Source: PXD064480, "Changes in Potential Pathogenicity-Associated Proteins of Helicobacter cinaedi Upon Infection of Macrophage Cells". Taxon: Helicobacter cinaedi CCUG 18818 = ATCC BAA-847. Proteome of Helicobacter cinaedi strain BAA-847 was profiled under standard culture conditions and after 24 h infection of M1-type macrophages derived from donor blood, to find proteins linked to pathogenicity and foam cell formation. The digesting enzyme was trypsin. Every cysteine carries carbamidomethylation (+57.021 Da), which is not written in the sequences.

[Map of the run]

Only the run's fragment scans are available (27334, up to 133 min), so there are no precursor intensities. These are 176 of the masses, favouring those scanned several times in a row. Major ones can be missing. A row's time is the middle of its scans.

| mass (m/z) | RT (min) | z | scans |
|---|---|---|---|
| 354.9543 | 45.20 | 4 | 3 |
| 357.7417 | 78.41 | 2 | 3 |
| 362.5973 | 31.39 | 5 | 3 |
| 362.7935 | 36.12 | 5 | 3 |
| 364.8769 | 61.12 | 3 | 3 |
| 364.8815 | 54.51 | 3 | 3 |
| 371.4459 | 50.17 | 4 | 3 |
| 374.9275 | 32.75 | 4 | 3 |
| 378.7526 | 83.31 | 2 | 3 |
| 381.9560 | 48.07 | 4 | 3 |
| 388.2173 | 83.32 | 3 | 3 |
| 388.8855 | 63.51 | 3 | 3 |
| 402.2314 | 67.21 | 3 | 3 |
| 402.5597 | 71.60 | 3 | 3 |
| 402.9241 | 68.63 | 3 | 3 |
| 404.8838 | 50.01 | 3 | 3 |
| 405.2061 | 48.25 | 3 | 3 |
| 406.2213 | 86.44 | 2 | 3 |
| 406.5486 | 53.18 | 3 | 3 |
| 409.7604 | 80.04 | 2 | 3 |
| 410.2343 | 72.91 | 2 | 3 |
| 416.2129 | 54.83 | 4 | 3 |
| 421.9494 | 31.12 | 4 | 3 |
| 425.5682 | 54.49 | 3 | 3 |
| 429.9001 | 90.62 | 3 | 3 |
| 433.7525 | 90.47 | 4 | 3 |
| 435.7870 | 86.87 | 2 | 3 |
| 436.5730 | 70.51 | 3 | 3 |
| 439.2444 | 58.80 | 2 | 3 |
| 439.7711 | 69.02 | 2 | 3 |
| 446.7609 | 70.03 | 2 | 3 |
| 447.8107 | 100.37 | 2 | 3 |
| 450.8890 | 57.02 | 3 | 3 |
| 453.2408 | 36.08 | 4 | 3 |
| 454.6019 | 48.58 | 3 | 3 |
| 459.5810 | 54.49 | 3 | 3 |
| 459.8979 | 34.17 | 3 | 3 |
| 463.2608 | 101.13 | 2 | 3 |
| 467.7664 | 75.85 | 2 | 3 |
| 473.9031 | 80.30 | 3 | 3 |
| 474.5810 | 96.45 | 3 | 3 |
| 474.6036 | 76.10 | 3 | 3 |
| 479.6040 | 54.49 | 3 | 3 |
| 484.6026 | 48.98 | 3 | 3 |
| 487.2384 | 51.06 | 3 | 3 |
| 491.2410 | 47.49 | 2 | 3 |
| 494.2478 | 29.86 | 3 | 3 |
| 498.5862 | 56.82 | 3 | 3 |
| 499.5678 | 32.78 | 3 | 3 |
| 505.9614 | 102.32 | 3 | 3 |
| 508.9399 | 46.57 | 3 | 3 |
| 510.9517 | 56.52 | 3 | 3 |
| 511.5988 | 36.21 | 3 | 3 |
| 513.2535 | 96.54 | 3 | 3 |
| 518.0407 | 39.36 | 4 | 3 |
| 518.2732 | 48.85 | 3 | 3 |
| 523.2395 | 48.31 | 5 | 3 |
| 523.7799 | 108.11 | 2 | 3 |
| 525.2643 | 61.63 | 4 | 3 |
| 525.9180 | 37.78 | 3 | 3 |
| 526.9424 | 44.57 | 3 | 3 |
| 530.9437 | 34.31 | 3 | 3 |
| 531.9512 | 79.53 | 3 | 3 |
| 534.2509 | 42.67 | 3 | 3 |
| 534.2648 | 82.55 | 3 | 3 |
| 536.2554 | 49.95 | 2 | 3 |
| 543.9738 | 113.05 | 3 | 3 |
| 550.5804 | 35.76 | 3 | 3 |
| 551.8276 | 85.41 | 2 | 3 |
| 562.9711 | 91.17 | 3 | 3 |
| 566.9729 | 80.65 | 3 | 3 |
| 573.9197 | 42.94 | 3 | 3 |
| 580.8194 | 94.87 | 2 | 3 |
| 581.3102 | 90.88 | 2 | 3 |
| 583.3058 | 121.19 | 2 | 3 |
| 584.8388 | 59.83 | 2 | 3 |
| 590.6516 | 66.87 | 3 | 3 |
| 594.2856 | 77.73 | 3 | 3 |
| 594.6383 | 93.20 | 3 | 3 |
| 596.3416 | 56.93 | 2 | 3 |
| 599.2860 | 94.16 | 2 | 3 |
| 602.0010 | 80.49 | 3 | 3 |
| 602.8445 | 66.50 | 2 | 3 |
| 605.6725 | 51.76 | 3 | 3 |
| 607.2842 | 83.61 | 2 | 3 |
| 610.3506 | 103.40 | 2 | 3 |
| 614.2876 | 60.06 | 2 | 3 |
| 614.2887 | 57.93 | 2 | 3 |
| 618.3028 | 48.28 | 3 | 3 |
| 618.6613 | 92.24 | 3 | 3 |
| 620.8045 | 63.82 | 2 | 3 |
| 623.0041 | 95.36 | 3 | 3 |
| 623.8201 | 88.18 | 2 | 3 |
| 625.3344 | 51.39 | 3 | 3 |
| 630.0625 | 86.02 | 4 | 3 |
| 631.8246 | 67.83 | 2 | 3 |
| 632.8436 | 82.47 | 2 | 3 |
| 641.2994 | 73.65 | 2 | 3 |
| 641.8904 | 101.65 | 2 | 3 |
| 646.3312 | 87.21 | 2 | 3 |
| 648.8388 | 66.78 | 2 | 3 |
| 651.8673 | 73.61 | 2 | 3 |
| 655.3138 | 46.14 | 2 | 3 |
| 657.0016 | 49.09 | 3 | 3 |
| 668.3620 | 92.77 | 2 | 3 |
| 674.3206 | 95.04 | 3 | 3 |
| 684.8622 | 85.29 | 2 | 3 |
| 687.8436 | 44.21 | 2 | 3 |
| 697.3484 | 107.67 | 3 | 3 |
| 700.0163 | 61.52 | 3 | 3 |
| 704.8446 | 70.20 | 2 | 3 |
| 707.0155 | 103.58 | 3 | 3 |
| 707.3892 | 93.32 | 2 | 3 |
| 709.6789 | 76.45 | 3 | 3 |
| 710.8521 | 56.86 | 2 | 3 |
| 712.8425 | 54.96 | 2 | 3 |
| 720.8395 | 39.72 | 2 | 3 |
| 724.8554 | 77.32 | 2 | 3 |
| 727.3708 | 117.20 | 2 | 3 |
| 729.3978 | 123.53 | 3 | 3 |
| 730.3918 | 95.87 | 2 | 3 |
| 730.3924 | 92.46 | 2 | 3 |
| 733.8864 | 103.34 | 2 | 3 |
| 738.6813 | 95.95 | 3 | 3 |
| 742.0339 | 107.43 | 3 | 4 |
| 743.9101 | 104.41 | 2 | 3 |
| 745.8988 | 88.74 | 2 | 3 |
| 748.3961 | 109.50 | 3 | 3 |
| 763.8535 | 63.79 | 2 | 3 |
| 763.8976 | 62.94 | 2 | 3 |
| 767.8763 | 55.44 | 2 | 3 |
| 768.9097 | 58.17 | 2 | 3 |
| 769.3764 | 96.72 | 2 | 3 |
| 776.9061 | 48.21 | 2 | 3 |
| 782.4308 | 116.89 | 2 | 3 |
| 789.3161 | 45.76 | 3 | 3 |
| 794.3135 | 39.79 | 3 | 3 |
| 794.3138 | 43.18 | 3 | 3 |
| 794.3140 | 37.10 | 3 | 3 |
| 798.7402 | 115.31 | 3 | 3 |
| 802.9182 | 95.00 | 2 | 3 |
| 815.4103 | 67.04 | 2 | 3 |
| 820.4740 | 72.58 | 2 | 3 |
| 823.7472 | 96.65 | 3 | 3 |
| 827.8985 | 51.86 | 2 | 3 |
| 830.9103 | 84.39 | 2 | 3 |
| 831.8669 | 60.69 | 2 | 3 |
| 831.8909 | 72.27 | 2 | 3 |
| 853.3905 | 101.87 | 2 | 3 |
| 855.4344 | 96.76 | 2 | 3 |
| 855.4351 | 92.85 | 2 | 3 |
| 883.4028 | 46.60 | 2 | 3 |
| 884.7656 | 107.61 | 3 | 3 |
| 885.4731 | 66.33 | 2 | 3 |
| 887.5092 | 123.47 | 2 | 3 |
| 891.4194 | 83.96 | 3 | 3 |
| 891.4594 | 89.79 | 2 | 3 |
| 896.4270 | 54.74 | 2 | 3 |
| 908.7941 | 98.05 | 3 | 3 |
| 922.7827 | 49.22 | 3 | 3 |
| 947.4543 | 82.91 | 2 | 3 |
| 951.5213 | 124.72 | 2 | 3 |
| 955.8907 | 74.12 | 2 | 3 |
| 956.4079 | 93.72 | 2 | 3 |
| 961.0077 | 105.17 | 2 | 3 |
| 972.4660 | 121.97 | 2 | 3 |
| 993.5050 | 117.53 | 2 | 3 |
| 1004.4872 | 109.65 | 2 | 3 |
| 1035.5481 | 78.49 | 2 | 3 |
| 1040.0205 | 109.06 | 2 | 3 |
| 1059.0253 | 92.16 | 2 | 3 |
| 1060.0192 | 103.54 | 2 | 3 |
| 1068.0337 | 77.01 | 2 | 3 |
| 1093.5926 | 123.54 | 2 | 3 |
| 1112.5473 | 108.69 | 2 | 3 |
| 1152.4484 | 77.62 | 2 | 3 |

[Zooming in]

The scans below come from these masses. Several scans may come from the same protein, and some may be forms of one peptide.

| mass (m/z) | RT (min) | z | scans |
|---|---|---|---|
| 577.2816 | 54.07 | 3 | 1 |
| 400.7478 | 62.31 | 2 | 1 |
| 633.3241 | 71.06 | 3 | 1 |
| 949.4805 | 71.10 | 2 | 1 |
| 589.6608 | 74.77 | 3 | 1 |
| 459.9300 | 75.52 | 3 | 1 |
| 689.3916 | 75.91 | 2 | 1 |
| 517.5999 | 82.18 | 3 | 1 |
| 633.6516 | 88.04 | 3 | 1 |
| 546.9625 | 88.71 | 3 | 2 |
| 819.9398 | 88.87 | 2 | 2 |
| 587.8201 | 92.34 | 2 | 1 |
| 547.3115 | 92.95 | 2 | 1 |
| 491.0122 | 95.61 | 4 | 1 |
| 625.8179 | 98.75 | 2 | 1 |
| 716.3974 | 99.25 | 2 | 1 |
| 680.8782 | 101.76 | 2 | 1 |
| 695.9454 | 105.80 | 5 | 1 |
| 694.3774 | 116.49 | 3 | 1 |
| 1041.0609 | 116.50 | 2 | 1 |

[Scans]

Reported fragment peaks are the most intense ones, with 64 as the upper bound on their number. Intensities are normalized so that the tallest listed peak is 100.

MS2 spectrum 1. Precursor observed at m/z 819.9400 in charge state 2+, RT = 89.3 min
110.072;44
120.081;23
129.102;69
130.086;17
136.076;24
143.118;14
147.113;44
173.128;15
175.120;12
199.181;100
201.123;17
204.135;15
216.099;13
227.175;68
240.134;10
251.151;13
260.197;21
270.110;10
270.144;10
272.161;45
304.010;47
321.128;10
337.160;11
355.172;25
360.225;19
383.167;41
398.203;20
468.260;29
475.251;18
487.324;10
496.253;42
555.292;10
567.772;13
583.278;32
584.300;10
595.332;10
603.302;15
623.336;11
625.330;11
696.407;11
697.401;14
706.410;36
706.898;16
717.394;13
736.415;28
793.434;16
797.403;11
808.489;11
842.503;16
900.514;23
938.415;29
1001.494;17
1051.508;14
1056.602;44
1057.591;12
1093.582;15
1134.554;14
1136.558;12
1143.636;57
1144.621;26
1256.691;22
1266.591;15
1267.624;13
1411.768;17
Annotated peaks:
147.113  y1
260.197  y2
487.324  y4
1056.602  y9
1143.636  y10
1256.691  y11
697.401  y12 2+
383.167  b4
496.253  b5
583.278  b6
938.415  b9
1051.508  b10
1266.591  b12
129.102  y1-H2O
130.086  y1-NH3
1134.554  b11-H2O
567.772  b11-H2O 2+
355.172  a4
468.260  a5
555.292  a6
110.072  immonium H
Peptide candidates:
#1 SGTHLSPEEITNIIK (99%)

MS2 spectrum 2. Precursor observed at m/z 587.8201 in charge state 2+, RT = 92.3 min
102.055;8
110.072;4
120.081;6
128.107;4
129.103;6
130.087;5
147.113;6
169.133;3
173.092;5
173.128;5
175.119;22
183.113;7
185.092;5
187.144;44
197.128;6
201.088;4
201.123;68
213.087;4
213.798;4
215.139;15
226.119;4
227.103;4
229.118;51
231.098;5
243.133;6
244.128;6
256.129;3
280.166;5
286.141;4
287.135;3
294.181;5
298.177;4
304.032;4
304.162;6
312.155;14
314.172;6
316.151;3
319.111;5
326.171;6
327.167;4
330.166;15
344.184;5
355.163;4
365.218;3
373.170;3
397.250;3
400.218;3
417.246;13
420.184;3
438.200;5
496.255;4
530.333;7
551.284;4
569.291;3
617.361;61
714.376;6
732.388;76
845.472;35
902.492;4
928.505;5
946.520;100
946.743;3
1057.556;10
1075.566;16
Annotated peaks:
175.119  y1
304.162  y2
417.246  y3
530.333  y4
617.361  y5
732.388  y6
845.472  y7
946.520  y8
1075.566  y9
229.118  b2
330.166  b3
287.135  y2-NH3
400.218  y3-NH3
714.376  y6-H2O
928.505  y8-H2O
1057.556  y9-H2O
312.155  b3-H2O
201.123  a2
187.144  int(TL-CO)
197.128  int(TL-H2O)
213.087  int(ET-H2O)
215.139  int(TL)
231.098  int(ET)
243.133  int(LE)
316.151  int(LDS)
326.171  int(ETL-H2O)
344.184  int(ETL)
102.055  immonium E
Peptide candidates:
#1 VETLDSILER (99%)

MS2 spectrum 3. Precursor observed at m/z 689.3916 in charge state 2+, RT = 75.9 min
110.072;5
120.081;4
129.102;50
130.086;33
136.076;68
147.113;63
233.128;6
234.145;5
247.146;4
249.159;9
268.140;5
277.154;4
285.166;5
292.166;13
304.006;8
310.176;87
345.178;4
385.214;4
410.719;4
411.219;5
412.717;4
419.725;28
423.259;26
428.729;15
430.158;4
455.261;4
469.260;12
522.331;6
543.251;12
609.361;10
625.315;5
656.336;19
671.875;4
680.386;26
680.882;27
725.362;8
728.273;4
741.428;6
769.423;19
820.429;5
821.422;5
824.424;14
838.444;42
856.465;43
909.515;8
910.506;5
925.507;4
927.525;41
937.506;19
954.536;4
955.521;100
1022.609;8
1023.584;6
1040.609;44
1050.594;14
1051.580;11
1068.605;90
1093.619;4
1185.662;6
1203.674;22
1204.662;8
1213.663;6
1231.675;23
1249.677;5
Annotated peaks:
147.113  y1
310.176  y2
423.259  y3
522.331  y4
609.361  y5
1093.619  y9
285.166  b2
543.251  b4
656.336  b5
769.423  b6
385.214  b6 2+
856.465  b7
428.729  b7 2+
955.521  b8
1068.605  b9
1231.675  b10
129.102  y1-H2O
130.086  y1-NH3
292.166  y2-H2O
268.140  b2-NH3
838.444  b7-H2O
419.725  b7-H2O 2+
937.506  b8-H2O
469.260  b8-H2O 2+
1050.594  b9-H2O
1051.580  b9-NH3
1213.663  b10-H2O
741.428  a6
927.525  a8
1040.609  a9
1203.674  a10
680.386  prec-H2O 2+
680.882  prec-NH3 2+
249.159  int(LY-CO)
277.154  int(LY)
136.076  immonium Y
Peptide candidates:
#1 QREEIISVLYK (99%)

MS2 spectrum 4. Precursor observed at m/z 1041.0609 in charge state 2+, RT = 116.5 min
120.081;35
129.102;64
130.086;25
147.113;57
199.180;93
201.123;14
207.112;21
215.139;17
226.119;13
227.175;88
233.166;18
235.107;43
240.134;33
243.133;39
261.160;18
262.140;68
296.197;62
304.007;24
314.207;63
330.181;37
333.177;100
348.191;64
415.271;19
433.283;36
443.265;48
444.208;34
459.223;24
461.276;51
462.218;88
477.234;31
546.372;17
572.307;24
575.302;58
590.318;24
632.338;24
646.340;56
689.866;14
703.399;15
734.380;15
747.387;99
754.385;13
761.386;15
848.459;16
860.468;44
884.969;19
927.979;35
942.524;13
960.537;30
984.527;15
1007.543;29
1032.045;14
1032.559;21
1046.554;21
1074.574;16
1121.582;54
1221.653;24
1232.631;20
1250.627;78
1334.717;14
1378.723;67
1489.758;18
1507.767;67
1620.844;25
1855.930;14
Annotated peaks:
147.113  y1
262.140  y2
333.177  y3
462.218  y4
575.302  y5
646.340  y6
747.387  y7
860.468  y8
1007.543  y9
1121.582  y10
1250.627  y11
1378.723  y12
689.866  y12 2+
1507.767  y13
754.385  y13 2+
1620.844  y14
927.979  y16 2+
984.527  y17 2+
227.175  b2
314.207  b3
461.276  b4
703.399  b6
960.537  b8
1074.574  b9
1221.653  b10
1334.717  b11
129.102  y1-H2O
130.086  y1-NH3
444.208  y4-H2O
1232.631  y11-H2O
1489.758  y13-H2O
296.197  b3-H2O
443.265  b4-H2O
942.524  b8-H2O
199.180  a2
433.283  a4
1032.045  prec-H2O 2+
1032.559  prec-NH3 2+
201.123  int(LS)
207.112  int(SF-CO)
215.139  int(IT)
233.166  int(FL-CO)
235.107  int(SF)
243.133  int(LE)
261.160  int(FL)
330.181  int(LSF-H2O)
348.191  int(LSF)
477.234  int(SFLE)
120.081  immonium F
Peptide candidates:
#1 ILSFLEKENFITALEADK (99%)

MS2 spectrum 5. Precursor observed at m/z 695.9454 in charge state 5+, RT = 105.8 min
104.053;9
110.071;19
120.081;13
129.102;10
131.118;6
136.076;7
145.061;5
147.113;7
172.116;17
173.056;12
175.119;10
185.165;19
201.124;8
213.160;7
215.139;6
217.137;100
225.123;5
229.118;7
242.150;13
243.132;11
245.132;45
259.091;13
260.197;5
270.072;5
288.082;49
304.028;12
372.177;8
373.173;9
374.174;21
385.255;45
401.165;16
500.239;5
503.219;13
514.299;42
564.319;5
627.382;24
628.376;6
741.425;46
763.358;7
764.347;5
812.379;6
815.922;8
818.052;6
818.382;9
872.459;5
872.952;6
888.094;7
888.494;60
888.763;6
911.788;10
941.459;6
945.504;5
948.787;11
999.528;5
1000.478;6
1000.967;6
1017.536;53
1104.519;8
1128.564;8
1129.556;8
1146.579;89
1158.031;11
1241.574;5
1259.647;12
Annotated peaks:
147.113  y1
260.197  y2
941.459  y8
1104.519  y9
1241.574  y10
763.358  y12 2+
1000.478  y16 2+
1158.031  y19 2+
818.052  y20 3+
888.094  y22 3+
911.788  y23 3+
173.056  b2
288.082  b3
401.165  b4
500.239  b5
129.102  y1-H2O
270.072  b3-H2O
145.061  a2
373.173  a4
110.071  immonium H
120.081  immonium F
136.076  immonium Y
818.382  y20 3+ M+1
Peptide candidates:
#1 DGDLVLQAPIHSIDFNNVHFHYNEETHALK as its M+2 isotope (98%)

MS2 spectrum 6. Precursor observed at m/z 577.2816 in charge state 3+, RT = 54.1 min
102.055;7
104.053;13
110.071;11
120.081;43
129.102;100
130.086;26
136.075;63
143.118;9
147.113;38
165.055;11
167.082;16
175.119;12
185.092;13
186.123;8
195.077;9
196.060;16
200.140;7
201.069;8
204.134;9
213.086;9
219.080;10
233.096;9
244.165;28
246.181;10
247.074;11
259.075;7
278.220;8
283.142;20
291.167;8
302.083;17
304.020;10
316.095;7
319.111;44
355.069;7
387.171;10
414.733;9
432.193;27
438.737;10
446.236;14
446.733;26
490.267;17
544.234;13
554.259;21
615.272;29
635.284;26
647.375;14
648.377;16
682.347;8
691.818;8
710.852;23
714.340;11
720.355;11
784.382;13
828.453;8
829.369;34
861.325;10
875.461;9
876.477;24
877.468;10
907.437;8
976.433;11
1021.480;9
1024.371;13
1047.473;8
Annotated peaks: none made
Peptide candidates: none found

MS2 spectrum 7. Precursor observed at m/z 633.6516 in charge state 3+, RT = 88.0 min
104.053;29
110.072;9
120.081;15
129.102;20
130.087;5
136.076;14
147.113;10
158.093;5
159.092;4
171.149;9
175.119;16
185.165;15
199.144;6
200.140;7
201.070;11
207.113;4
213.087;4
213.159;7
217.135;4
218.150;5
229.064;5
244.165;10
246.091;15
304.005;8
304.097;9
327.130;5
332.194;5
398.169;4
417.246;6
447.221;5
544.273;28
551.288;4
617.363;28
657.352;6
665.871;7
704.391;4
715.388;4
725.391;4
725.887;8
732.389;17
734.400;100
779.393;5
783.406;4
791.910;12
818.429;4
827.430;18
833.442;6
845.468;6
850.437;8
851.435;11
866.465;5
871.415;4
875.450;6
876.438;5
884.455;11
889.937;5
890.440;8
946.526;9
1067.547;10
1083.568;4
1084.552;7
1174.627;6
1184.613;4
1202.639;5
Against scan 2, the neutral mass is about 724.31 Da heavier. The peaks in common include scan 2's y1, y3, y5, y6, y7 and y8.
Annotated peaks:
175.119  y1
417.246  y3
617.363  y5
732.389  y6
845.468  y7
946.526  y8
1174.627  y10
665.871  y11 2+
734.400  y12 2+
791.910  y13 2+
827.430  y14 2+
884.455  y15 2+
246.091  b2
158.093  y1-NH3
657.352  y11-NH3 2+
725.391  y12-H2O 2+
725.887  y12-NH3 2+
783.406  y13-NH3 2+
818.429  y14-H2O 2+
875.450  y15-H2O 2+
229.064  b2-NH3
104.053  immonium M
110.072  immonium H
Peptide candidates:
#1 MNAN[Deamidated]HRVETLDSILER (99%)

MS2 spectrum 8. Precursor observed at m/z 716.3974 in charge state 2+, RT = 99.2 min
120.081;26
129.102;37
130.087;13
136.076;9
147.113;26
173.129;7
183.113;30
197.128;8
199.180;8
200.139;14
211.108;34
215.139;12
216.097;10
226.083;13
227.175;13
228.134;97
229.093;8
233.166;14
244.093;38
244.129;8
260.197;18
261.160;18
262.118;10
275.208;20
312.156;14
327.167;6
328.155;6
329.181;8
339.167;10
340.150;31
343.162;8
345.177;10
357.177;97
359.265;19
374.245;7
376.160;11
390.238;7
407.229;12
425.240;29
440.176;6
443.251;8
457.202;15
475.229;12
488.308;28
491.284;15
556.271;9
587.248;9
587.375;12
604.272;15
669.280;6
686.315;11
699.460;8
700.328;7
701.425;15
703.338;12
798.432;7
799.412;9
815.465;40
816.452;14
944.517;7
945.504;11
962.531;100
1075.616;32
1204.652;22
Annotated peaks:
147.113  y1
260.197  y2
359.265  y3
488.308  y4
587.375  y5
701.425  y6
815.465  y7
962.531  y8
1075.616  y9
1204.652  y10
228.134  b2
357.177  b3
129.102  y1-H2O
130.087  y1-NH3
798.432  y7-NH3
944.517  y8-H2O
945.504  y8-NH3
211.108  b2-NH3
339.167  b3-H2O
340.150  b3-NH3
200.139  a2
329.181  a3
216.097  int(NE-CO)
226.083  int(NE-H2O)
229.093  int(NN)
233.166  int(IF-CO)
244.093  int(NE)
261.160  int(IF)
262.118  int(FN)
343.162  int(NVE)
376.160  int(FNN)
457.202  int(NNVE)
475.229  int(FNNV)
120.081  immonium F
Peptide candidates:
#1 LNEIFNNVEVIK (99%)

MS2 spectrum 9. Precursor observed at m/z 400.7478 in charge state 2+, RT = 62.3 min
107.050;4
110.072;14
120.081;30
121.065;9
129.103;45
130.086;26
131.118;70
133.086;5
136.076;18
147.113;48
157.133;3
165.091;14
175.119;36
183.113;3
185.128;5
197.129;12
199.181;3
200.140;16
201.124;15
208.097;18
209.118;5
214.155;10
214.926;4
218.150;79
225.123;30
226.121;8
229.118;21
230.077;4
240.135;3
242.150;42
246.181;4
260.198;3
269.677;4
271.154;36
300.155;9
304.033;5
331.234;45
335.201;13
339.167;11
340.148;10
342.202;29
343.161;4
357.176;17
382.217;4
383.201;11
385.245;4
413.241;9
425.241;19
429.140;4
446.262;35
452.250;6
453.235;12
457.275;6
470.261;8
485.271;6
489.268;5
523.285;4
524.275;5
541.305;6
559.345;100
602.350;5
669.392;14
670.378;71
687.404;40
Annotated peaks:
147.113  y1
218.150  y2
331.234  y3
446.262  y4
559.345  y5
687.404  y6
242.150  b2
470.261  b4
129.103  y1-H2O
130.086  y1-NH3
200.140  y2-H2O
201.124  y2-NH3
669.392  y6-H2O
670.378  y6-NH3
335.201  y6-H2O 2+
225.123  b2-NH3
452.250  b4-H2O
453.235  b4-NH3
214.155  a2
157.133  int(IA-CO)
185.128  int(IA)
229.118  int(LD)
300.155  int(DIA)
342.202  int(LDI)
357.176  int(QLD)
413.241  int(LDIA)
Peptide candidates:
#1 LQLDIAK (99%)

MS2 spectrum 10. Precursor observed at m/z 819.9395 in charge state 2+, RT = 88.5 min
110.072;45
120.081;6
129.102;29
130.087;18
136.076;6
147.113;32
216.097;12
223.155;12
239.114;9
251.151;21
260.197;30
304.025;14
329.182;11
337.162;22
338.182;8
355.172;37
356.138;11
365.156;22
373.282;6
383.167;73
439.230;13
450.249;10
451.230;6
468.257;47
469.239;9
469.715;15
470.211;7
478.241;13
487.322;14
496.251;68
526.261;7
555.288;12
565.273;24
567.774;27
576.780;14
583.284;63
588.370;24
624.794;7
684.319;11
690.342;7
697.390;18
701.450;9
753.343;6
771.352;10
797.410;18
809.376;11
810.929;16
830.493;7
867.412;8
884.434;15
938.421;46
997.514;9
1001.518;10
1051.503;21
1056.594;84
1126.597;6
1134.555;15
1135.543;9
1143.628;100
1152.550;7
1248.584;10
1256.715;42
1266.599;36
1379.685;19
The same precursor as scan 1. Shared peaks include scan 1's b12, y1, y2, y4, y9, y10, y11 and y12 2+.
Annotated peaks:
147.113  y1
260.197  y2
373.282  y3
487.322  y4
588.370  y5
701.450  y6
830.493  y7
1056.594  y9
1143.628  y10
1256.715  y11
697.390  y12 2+
383.167  b4
496.251  b5
583.284  b6
809.376  b8
938.421  b9
469.715  b9 2+
1051.503  b10
526.261  b10 2+
1152.550  b11
576.780  b11 2+
1266.599  b12
1379.685  b13
690.342  b13 2+
129.102  y1-H2O
130.087  y1-NH3
1126.597  y10-NH3
365.156  b4-H2O
478.241  b5-H2O
565.273  b6-H2O
1134.555  b11-H2O
567.774  b11-H2O 2+
1248.584  b12-H2O
624.794  b12-H2O 2+
355.172  a4
468.257  a5
555.288  a6
810.929  prec-H2O 2+
216.097  int(TN)
223.155  int(HL-CO)
239.114  int(TH)
251.151  int(HL)
329.182  int(ITN)
338.182  int(HLS)
439.230  int(THLS)
684.319  int(PEEITN)
110.072  immonium H
Peptide candidates:
#1 SGTHLSPEEITNIIK (99%)

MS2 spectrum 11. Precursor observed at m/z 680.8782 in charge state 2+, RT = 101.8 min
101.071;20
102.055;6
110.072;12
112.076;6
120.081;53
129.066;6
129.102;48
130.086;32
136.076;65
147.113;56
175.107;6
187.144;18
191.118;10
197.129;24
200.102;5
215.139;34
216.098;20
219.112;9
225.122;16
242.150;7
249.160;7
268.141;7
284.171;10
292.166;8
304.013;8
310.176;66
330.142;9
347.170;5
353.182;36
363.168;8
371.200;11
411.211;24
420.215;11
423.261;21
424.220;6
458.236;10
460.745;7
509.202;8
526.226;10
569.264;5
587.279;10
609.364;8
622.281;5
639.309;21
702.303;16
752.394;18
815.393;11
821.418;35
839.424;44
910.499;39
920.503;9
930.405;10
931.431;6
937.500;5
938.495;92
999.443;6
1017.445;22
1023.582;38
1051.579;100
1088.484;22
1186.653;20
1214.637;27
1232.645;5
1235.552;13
Against scan 3, the neutral mass is about 17.03 Da lighter. Shared peaks include that scan's y1, y2, y3 and y5. Moved by the same mass: scan 3's b2 to 268.141, b4 to 526.226, b5 to 639.309, b6 to 752.394, b7 to 839.424.
Annotated peaks:
147.113  y1
310.176  y2
423.261  y3
609.364  y5
268.141  b2
526.226  b4
639.309  b5
752.394  b6
839.424  b7
420.215  b7 2+
938.495  b8
1051.579  b9
1214.637  b10
129.102  y1-H2O
130.086  y1-NH3
292.166  y2-H2O
509.202  b4-NH3
622.281  b5-NH3
821.418  b7-H2O
411.211  b7-H2O 2+
460.745  b8-H2O 2+
910.499  a8
1023.582  a9
1186.653  a10
101.071  immonium Q
102.055  immonium E
136.076  immonium Y
Peptide candidates:
#1 [Gln->pyro-Glu]-QREEIISVLYK (99%)

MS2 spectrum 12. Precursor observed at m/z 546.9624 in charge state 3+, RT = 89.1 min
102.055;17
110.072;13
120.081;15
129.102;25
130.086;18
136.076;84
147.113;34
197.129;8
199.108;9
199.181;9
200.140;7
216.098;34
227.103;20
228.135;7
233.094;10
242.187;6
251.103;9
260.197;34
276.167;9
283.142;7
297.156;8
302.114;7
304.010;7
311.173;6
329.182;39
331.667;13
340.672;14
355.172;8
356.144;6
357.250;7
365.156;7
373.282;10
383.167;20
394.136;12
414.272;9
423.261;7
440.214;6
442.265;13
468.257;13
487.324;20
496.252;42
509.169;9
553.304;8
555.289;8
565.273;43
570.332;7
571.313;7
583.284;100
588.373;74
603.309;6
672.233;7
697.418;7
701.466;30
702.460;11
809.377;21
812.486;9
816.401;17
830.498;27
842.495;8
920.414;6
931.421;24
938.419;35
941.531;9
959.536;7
The same neutral mass as scan 1, at another charge and at about the same time. The peaks in common include that scan's b4, b5, b6, b9, y1, y2 and y4.
Annotated peaks:
147.113  y1
260.197  y2
373.282  y3
487.324  y4
588.373  y5
830.498  y7
959.536  y8
383.167  b4
496.252  b5
583.284  b6
340.672  b7 2+
809.377  b8
938.419  b9
129.102  y1-H2O
130.086  y1-NH3
242.187  y2-H2O
812.486  y7-H2O
941.531  y8-H2O
365.156  b4-H2O
565.273  b6-H2O
283.142  b6-H2O 2+
331.667  b7-H2O 2+
920.414  b9-H2O
355.172  a4
468.257  a5
555.289  a6
199.108  int(PE-CO)
200.140  int(NI-CO)
216.098  int(TN)
227.103  int(PE)
228.135  int(NI)
311.173  int(ITN-H2O)
329.182  int(ITN)
356.144  int(PEE)
442.265  int(ITNI)
102.055  immonium E
110.072  immonium H
Peptide candidates:
#1 SGTHLSPEEITNIIK (99%)
Probably co-isolated: YDDMFYIK (2+, m/z 547.75): y3 423.261, y4 570.332, b5 672.233, y6 816.401, y7 931.421

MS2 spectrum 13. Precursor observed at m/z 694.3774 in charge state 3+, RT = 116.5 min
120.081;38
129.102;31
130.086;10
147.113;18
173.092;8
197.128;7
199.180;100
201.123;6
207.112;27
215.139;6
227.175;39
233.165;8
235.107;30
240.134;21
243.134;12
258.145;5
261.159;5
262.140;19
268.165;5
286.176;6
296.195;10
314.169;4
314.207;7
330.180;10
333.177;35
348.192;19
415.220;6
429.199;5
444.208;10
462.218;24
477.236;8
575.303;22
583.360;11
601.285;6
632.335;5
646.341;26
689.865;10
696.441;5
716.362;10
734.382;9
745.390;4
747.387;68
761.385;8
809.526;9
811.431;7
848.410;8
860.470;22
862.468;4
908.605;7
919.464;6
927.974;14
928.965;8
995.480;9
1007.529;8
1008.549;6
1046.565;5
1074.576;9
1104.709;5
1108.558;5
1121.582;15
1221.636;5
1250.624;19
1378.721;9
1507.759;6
Same neutral mass as scan 4, in a different charge state and at about the same time. Recurring here: scan 4's y7, y8, y10, y11, y12, y12 2+, y13 and y16 2+.
Annotated peaks:
147.113  y1
262.140  y2
333.177  y3
462.218  y4
575.303  y5
646.341  y6
747.387  y7
860.470  y8
1121.582  y10
1250.624  y11
1378.721  y12
689.865  y12 2+
1507.759  y13
927.974  y16 2+
227.175  b2
314.207  b3
1074.576  b9
129.102  y1-H2O
130.086  y1-NH3
444.208  y4-H2O
919.464  y16-NH3 2+
296.195  b3-H2O
199.180  a2
173.092  int(TA)
197.128  int(IT-H2O)
201.123  int(LS)
207.112  int(SF-CO)
215.139  int(IT)
233.165  int(FL-CO)
235.107  int(SF)
240.134  int(EK-H2O)
243.134  int(LE)
258.145  int(EK)
261.159  int(FL)
268.165  int(ITA-H2O)
286.176  int(ITA)
314.169  int(ALE)
330.180  int(LSF-H2O)
348.192  int(LSF)
415.220  int(TALE)
429.199  int(LEAD)
477.236  int(SFLE)
120.081  immonium F
Peptide candidates:
#1 ILSFLEKENFITALEADK (99%)

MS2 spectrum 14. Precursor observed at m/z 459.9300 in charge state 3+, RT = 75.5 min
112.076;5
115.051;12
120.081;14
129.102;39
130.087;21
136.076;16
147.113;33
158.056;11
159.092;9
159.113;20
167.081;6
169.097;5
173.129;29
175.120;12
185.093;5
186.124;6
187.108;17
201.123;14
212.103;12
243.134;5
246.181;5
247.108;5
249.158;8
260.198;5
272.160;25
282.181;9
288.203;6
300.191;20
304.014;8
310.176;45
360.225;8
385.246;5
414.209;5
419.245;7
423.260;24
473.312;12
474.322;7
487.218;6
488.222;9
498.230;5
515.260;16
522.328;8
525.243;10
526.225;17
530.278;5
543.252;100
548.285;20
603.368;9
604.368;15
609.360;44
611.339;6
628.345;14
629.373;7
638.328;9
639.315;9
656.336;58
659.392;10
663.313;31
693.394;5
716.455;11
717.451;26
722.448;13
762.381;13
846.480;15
The same neutral mass as scan 3, at another charge and at about the same time. Shared peaks include that scan's b4, b5, y1, y2, y3, y4 and y5.
Annotated peaks:
147.113  y1
310.176  y2
423.260  y3
522.328  y4
609.360  y5
722.448  y6
414.209  b3
543.252  b4
656.336  b5
129.102  y1-H2O
130.087  y1-NH3
525.243  b4-H2O
526.225  b4-NH3
638.328  b5-H2O
639.315  b5-NH3
515.260  a4
628.345  a5
159.113  int(SV-CO)
169.097  int(SV-H2O)
173.129  int(IS-CO)
187.108  int(SV)
201.123  int(IS)
243.134  int(EI)
282.181  int(ISV-H2O)
300.191  int(ISV)
136.076  immonium Y
Peptide candidates:
#1 QREEIISVLYK (99%)

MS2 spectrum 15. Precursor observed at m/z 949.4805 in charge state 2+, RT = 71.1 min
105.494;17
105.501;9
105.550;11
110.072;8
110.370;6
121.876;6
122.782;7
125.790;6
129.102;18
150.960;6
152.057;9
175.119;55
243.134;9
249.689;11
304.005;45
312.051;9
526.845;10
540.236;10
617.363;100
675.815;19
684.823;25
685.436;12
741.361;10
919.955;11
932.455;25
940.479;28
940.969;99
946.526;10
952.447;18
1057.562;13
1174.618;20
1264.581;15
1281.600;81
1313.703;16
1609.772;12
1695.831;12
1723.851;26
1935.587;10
Against scan 7, this peptide measures about 0.99 Da lighter. Recurring here: that scan's y1, y5, y8 and y10.
Annotated peaks:
175.119  y1
617.363  y5
946.526  y8
1174.618  y10
952.447  b8
1281.600  b11
684.823  b12 2+
741.361  b13 2+
1723.851  b15
1057.562  y9-H2O
1313.703  y11-NH3
1264.581  b11-NH3
675.815  b12-H2O 2+
940.479  prec-H2O 2+
940.969  prec-NH3 2+
243.134  int(LE)
110.072  immonium H
Peptide candidates:
#1 MNANHRVETLDSILER (90%)

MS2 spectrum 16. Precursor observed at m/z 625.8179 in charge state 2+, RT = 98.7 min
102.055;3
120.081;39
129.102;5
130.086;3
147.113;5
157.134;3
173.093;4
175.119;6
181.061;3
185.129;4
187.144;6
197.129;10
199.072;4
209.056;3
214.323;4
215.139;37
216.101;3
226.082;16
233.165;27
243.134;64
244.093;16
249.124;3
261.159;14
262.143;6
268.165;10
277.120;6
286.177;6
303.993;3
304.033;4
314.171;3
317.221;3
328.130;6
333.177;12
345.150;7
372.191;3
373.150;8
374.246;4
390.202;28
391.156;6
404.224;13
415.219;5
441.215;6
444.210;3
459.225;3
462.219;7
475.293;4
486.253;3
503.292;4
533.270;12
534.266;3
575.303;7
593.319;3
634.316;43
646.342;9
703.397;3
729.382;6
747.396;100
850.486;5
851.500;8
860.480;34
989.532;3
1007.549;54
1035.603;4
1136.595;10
Relative to scan 4, this peptide measures about 830.49 Da lighter. The peaks in common include scan 4's y2, y3, y4, y5, y6, y7, y8 and y9. Moved by the same mass: that scan's b9 to 244.093 (b2 here).
Annotated peaks:
147.113  y1
262.143  y2
333.177  y3
462.219  y4
575.303  y5
646.342  y6
747.396  y7
860.480  y8
1007.549  y9
244.093  b2
391.156  b3
129.102  y1-H2O
130.086  y1-NH3
444.210  y4-H2O
729.382  y7-H2O
989.532  y9-H2O
226.082  b2-H2O
373.150  b3-H2O
102.055  a1
216.101  a2
157.134  int(AL-CO)
173.093  int(TA)
185.129  int(AL)
187.144  int(IT-CO)
197.129  int(IT-H2O)
215.139  int(IT)
233.165  int(FI-CO)
261.159  int(FI)
268.165  int(ITA-H2O)
286.177  int(ITA)
314.171  int(ALE)
415.219  int(TALE)
120.081  immonium F
Peptide candidates:
#1 ENFITALEADK (99%)
Probably co-isolated: IEFILTEAASR (2+, m/z 625.34): y1 175.119, b2 243.134, b3 390.202, y4 404.224, y5 533.270, y6 634.316, y10 1136.595

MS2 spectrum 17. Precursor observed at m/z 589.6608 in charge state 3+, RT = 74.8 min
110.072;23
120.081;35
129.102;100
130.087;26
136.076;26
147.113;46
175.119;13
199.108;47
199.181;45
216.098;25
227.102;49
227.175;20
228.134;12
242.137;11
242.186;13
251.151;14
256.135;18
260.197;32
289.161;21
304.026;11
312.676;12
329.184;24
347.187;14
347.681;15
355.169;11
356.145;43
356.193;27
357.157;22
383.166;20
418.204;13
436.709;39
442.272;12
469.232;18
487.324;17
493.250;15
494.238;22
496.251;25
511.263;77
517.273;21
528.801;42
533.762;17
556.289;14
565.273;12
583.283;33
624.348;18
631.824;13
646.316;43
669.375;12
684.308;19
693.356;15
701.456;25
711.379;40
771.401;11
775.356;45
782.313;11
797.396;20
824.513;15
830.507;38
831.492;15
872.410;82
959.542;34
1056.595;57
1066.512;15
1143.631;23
Compared with scan 1, this peptide measures about 128.10 Da heavier. Shared peaks include that scan's y1, y2, y4, y9 and y10. Moved by the same mass: that scan's b4 to 511.263 (b5 here), b5 to 624.348 (b6 here), b6 to 711.379 (b7 here), b9 to 1066.512 (b10 here).
Annotated peaks:
147.113  y1
260.197  y2
487.324  y4
701.456  y6
830.507  y7
959.542  y8
1056.595  y9
528.801  y9 2+
1143.631  y10
511.263  b5
256.135  b5 2+
624.348  b6
312.676  b6 2+
711.379  b7
356.193  b7 2+
1066.512  b10
533.762  b10 2+
129.102  y1-H2O
130.087  y1-NH3
242.186  y2-H2O
199.108  b2-NH3
493.250  b5-H2O
494.238  b5-NH3
347.187  b7-H2O 2+
347.681  b7-NH3 2+
631.824  b12-H2O 2+
199.181  int(II-CO)
216.098  int(TN)
227.102  int(PE)
227.175  int(II)
228.134  int(NI)
251.151  int(HL)
329.184  int(ITN)
356.145  int(PEE)
383.166  int(SGTH)
469.232  int(PEEI)
110.072  immonium H
Peptide candidates:
#1 KSGTHLSPEEITNIIK (99%)

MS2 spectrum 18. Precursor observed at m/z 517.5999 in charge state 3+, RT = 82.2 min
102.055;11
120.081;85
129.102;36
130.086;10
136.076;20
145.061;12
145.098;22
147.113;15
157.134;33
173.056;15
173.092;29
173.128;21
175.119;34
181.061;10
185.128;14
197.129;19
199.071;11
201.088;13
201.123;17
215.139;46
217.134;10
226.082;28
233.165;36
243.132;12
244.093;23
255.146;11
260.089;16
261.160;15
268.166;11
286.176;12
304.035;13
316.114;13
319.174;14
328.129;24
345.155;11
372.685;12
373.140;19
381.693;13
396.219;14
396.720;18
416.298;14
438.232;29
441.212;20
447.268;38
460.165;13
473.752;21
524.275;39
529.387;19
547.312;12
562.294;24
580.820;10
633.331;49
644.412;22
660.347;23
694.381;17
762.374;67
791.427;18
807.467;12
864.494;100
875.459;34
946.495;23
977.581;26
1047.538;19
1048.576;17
Compared with scan 16, this peptide measures about 300.16 Da heavier. Shared peaks include that scan's b2. Moved by the same mass: that scan's y1 to 447.268 (y4 here), y2 to 562.294 (y5 here), y3 to 633.331 (y6 here), y4 to 762.374 (y7 here), y5 to 875.459 (y8 here).
Annotated peaks:
175.119  y1
319.174  y3
447.268  y4
562.294  y5
633.331  y6
762.374  y7
381.693  y7 2+
875.459  y8
438.232  y8 2+
946.495  y9
473.752  y9 2+
1047.538  y10
524.275  y10 2+
580.820  y11 2+
244.093  b2
372.685  y7-H2O 2+
226.082  b2-H2O
102.055  a1
268.166  int(ITA-H2O)
286.176  int(ITA)
316.114  int(EAD)
120.081  immonium F
Peptide candidates:
#1 ENFITALEADKSGR (99%)
Probably co-isolated: LSGDEAIGYDIIKR (3+, m/z 517.28): b2 201.123, y3 416.298, y5 644.412, y6 807.467, y7 864.494, y8 977.581

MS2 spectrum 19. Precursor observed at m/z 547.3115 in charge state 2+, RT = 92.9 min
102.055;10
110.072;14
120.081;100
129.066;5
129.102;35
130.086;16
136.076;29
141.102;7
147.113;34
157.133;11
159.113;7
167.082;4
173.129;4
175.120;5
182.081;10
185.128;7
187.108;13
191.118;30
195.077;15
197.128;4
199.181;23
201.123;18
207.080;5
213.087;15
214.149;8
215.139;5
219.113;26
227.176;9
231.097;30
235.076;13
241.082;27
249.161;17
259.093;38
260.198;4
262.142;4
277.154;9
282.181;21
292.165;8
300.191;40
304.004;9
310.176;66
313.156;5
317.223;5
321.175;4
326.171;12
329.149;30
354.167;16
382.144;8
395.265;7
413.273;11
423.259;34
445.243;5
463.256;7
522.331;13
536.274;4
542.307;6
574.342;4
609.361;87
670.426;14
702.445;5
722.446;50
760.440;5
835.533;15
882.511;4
Compared with scan 14, this peptide measures about 284.16 Da lighter. Recurring here: that scan's y1, y2, y3, y4, y5 and y6. Moved by the same mass: scan 14's b4 to 259.093 (b2 here).
Annotated peaks:
147.113  y1
310.176  y2
423.259  y3
522.331  y4
609.361  y5
722.446  y6
835.533  y7
259.093  b2
129.102  y1-H2O
130.086  y1-NH3
292.165  y2-H2O
241.082  b2-H2O
354.167  b3-H2O
102.055  a1
231.097  a2
159.113  int(SV-CO)
173.129  int(IS-CO)
187.108  int(SV)
199.181  int(II-CO)
201.123  int(IS)
227.176  int(II)
249.161  int(LY-CO)
277.154  int(LY)
282.181  int(ISV-H2O)
300.191  int(ISV)
413.273  int(IISV)
463.256  int(SVLY)
136.076  immonium Y
Peptide candidates:
#1 EEIISVLYK (99%)

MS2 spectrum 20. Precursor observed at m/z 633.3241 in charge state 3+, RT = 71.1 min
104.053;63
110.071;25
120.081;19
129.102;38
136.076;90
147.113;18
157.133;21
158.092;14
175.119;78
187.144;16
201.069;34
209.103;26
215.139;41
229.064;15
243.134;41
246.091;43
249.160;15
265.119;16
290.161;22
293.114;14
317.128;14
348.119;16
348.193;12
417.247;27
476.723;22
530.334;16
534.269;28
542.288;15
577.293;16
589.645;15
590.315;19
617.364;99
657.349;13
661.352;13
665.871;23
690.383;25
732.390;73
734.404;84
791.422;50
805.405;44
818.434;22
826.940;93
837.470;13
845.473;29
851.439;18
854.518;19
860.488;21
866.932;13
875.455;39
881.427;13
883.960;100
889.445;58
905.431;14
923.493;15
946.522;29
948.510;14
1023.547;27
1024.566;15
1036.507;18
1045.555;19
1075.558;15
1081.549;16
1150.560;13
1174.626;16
Same neutral mass as scan 15, in a different charge state and at about the same time. Recurring here: that scan's y1, y5, y8 and y10.
Annotated peaks:
175.119  y1
417.247  y3
530.334  y4
617.364  y5
732.390  y6
845.473  y7
946.522  y8
1075.558  y9
1174.626  y10
665.871  y11 2+
734.404  y12 2+
791.422  y13 2+
826.940  y14 2+
883.960  y15 2+
589.645  y15 3+
246.091  b2
317.128  b3
476.723  b8 2+
158.092  y1-NH3
818.434  y14-NH3 2+
875.455  y15-NH3 2+
229.064  b2-NH3
187.144  int(TL-CO)
215.139  int(TL)
243.134  int(LE)
104.053  immonium M
110.071  immonium H
Peptide candidates:
#1 MNANHRVETLDSILER (99%)

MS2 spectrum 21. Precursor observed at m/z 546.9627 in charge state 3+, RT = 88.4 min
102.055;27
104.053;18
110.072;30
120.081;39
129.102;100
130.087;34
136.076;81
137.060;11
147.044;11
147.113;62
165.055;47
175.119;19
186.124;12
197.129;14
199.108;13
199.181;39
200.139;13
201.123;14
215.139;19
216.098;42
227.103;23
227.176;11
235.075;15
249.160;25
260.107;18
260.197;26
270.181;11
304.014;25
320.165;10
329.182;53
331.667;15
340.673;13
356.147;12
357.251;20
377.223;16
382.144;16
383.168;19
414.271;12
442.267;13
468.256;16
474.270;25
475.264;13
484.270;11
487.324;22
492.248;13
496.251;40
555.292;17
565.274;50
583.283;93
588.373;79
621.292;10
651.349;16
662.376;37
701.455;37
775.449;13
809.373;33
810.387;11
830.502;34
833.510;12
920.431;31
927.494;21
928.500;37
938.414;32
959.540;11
Same neutral mass as scan 1, in a different charge state. The peaks in common include that scan's b4, b5, b6, b9, y1, y2 and y4.
Annotated peaks:
147.113  y1
260.197  y2
487.324  y4
588.373  y5
701.455  y6
830.502  y7
959.540  y8
383.168  b4
496.251  b5
583.283  b6
340.673  b7 2+
809.373  b8
938.414  b9
129.102  y1-H2O
130.087  y1-NH3
565.274  b6-H2O
331.667  b7-H2O 2+
468.256  a5
555.292  a6
329.182  int(ITN)
356.147  int(PEE)
442.267  int(ITNI)
102.055  immonium E
110.072  immonium H
Peptide candidates:
#1 SGTHLSPEEITNIIK (99%)

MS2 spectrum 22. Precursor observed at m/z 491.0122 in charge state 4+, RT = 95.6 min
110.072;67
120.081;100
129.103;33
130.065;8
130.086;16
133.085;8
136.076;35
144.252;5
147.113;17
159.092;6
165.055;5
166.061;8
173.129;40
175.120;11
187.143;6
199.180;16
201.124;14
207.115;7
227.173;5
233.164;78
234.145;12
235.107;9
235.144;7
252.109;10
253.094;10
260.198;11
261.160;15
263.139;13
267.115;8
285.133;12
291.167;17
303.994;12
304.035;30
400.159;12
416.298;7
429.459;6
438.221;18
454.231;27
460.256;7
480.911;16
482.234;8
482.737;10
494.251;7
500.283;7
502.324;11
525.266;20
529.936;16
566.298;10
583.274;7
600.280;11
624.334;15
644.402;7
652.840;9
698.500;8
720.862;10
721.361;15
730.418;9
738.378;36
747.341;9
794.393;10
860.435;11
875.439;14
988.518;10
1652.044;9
Annotated peaks:
147.113  y1
234.145  y2
291.167  y3
454.231  y4
525.266  y5
263.139  y5 2+
624.334  y6
738.378  y7
875.439  y8
438.221  y8 2+
988.518  y9
720.862  y13 2+
480.911  y13 3+
794.393  y14 2+
529.936  y14 3+
261.160  b2
860.435  b7
129.103  y1-H2O
130.086  y1-NH3
721.361  y7-NH3
233.164  a2
173.129  int(SI-CO)
201.124  int(SI)
207.115  int(AY-CO)
235.107  int(AY)
252.109  int(HN)
253.094  int(HD)
285.133  int(FH)
400.159  int(FHD)
110.072  immonium H
120.081  immonium F
136.076  immonium Y
Peptide candidates:
#1 IFIFHDSIIHNVAYGSK (99%)

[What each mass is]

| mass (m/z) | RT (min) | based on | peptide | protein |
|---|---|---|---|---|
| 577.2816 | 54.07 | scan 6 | unknown | - |
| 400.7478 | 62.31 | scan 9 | LQLDIAK | fur |
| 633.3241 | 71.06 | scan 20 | MNANHRVETLDSILER | fur |
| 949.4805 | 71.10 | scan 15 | MNANHRVETLDSILER | fur |
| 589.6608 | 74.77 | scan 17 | KSGTHLSPEEITNIIK | fur |
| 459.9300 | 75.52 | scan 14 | QREEIISVLYK | fur |
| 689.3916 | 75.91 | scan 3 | QREEIISVLYK | fur |
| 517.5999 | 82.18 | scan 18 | ENFITALEADKSGR | fur |
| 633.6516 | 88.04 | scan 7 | MNAN[Deamidated]HRVETLDSILER | fur |
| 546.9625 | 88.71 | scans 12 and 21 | SGTHLSPEEITNIIK | fur |
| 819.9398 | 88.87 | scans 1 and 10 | SGTHLSPEEITNIIK | fur |
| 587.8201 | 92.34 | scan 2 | VETLDSILER | fur |
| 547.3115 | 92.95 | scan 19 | EEIISVLYK | fur |
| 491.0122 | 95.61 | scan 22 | IFIFHDSIIHNVAYGSK | msbA |
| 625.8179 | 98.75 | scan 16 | ENFITALEADK | fur |
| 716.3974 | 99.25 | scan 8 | LNEIFNNVEVIK | msbA |
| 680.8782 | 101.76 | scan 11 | [Gln->pyro-Glu]-QREEIISVLYK | fur |
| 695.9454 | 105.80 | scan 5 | DGDLVLQAPIHSIDFNNVHFHYNEETHALK as its M+2 isotope | msbA |
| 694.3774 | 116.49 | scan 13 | ILSFLEKENFITALEADK | fur |
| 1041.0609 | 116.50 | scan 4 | ILSFLEKENFITALEADK | fur |

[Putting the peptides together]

- Scans 1, 2, 3, 4, 7, 9, 10, 11, 12, 13, 14, 15, 16, 17, 18, 19, 20 and 21: 10 peptides of Ferric uptake regulation protein (fur, A0AAI8MPE3). These scans cover residues 1-16, 31-56, 70-90 and 122-128 of its 151 residues.
- Scans 5, 8 and 22: 3 peptides of Multidrug resistance protein (msbA, A0AAI8MPK0). These scans cover residues 216-227, 339-368 and 434-450 of its 575 residues.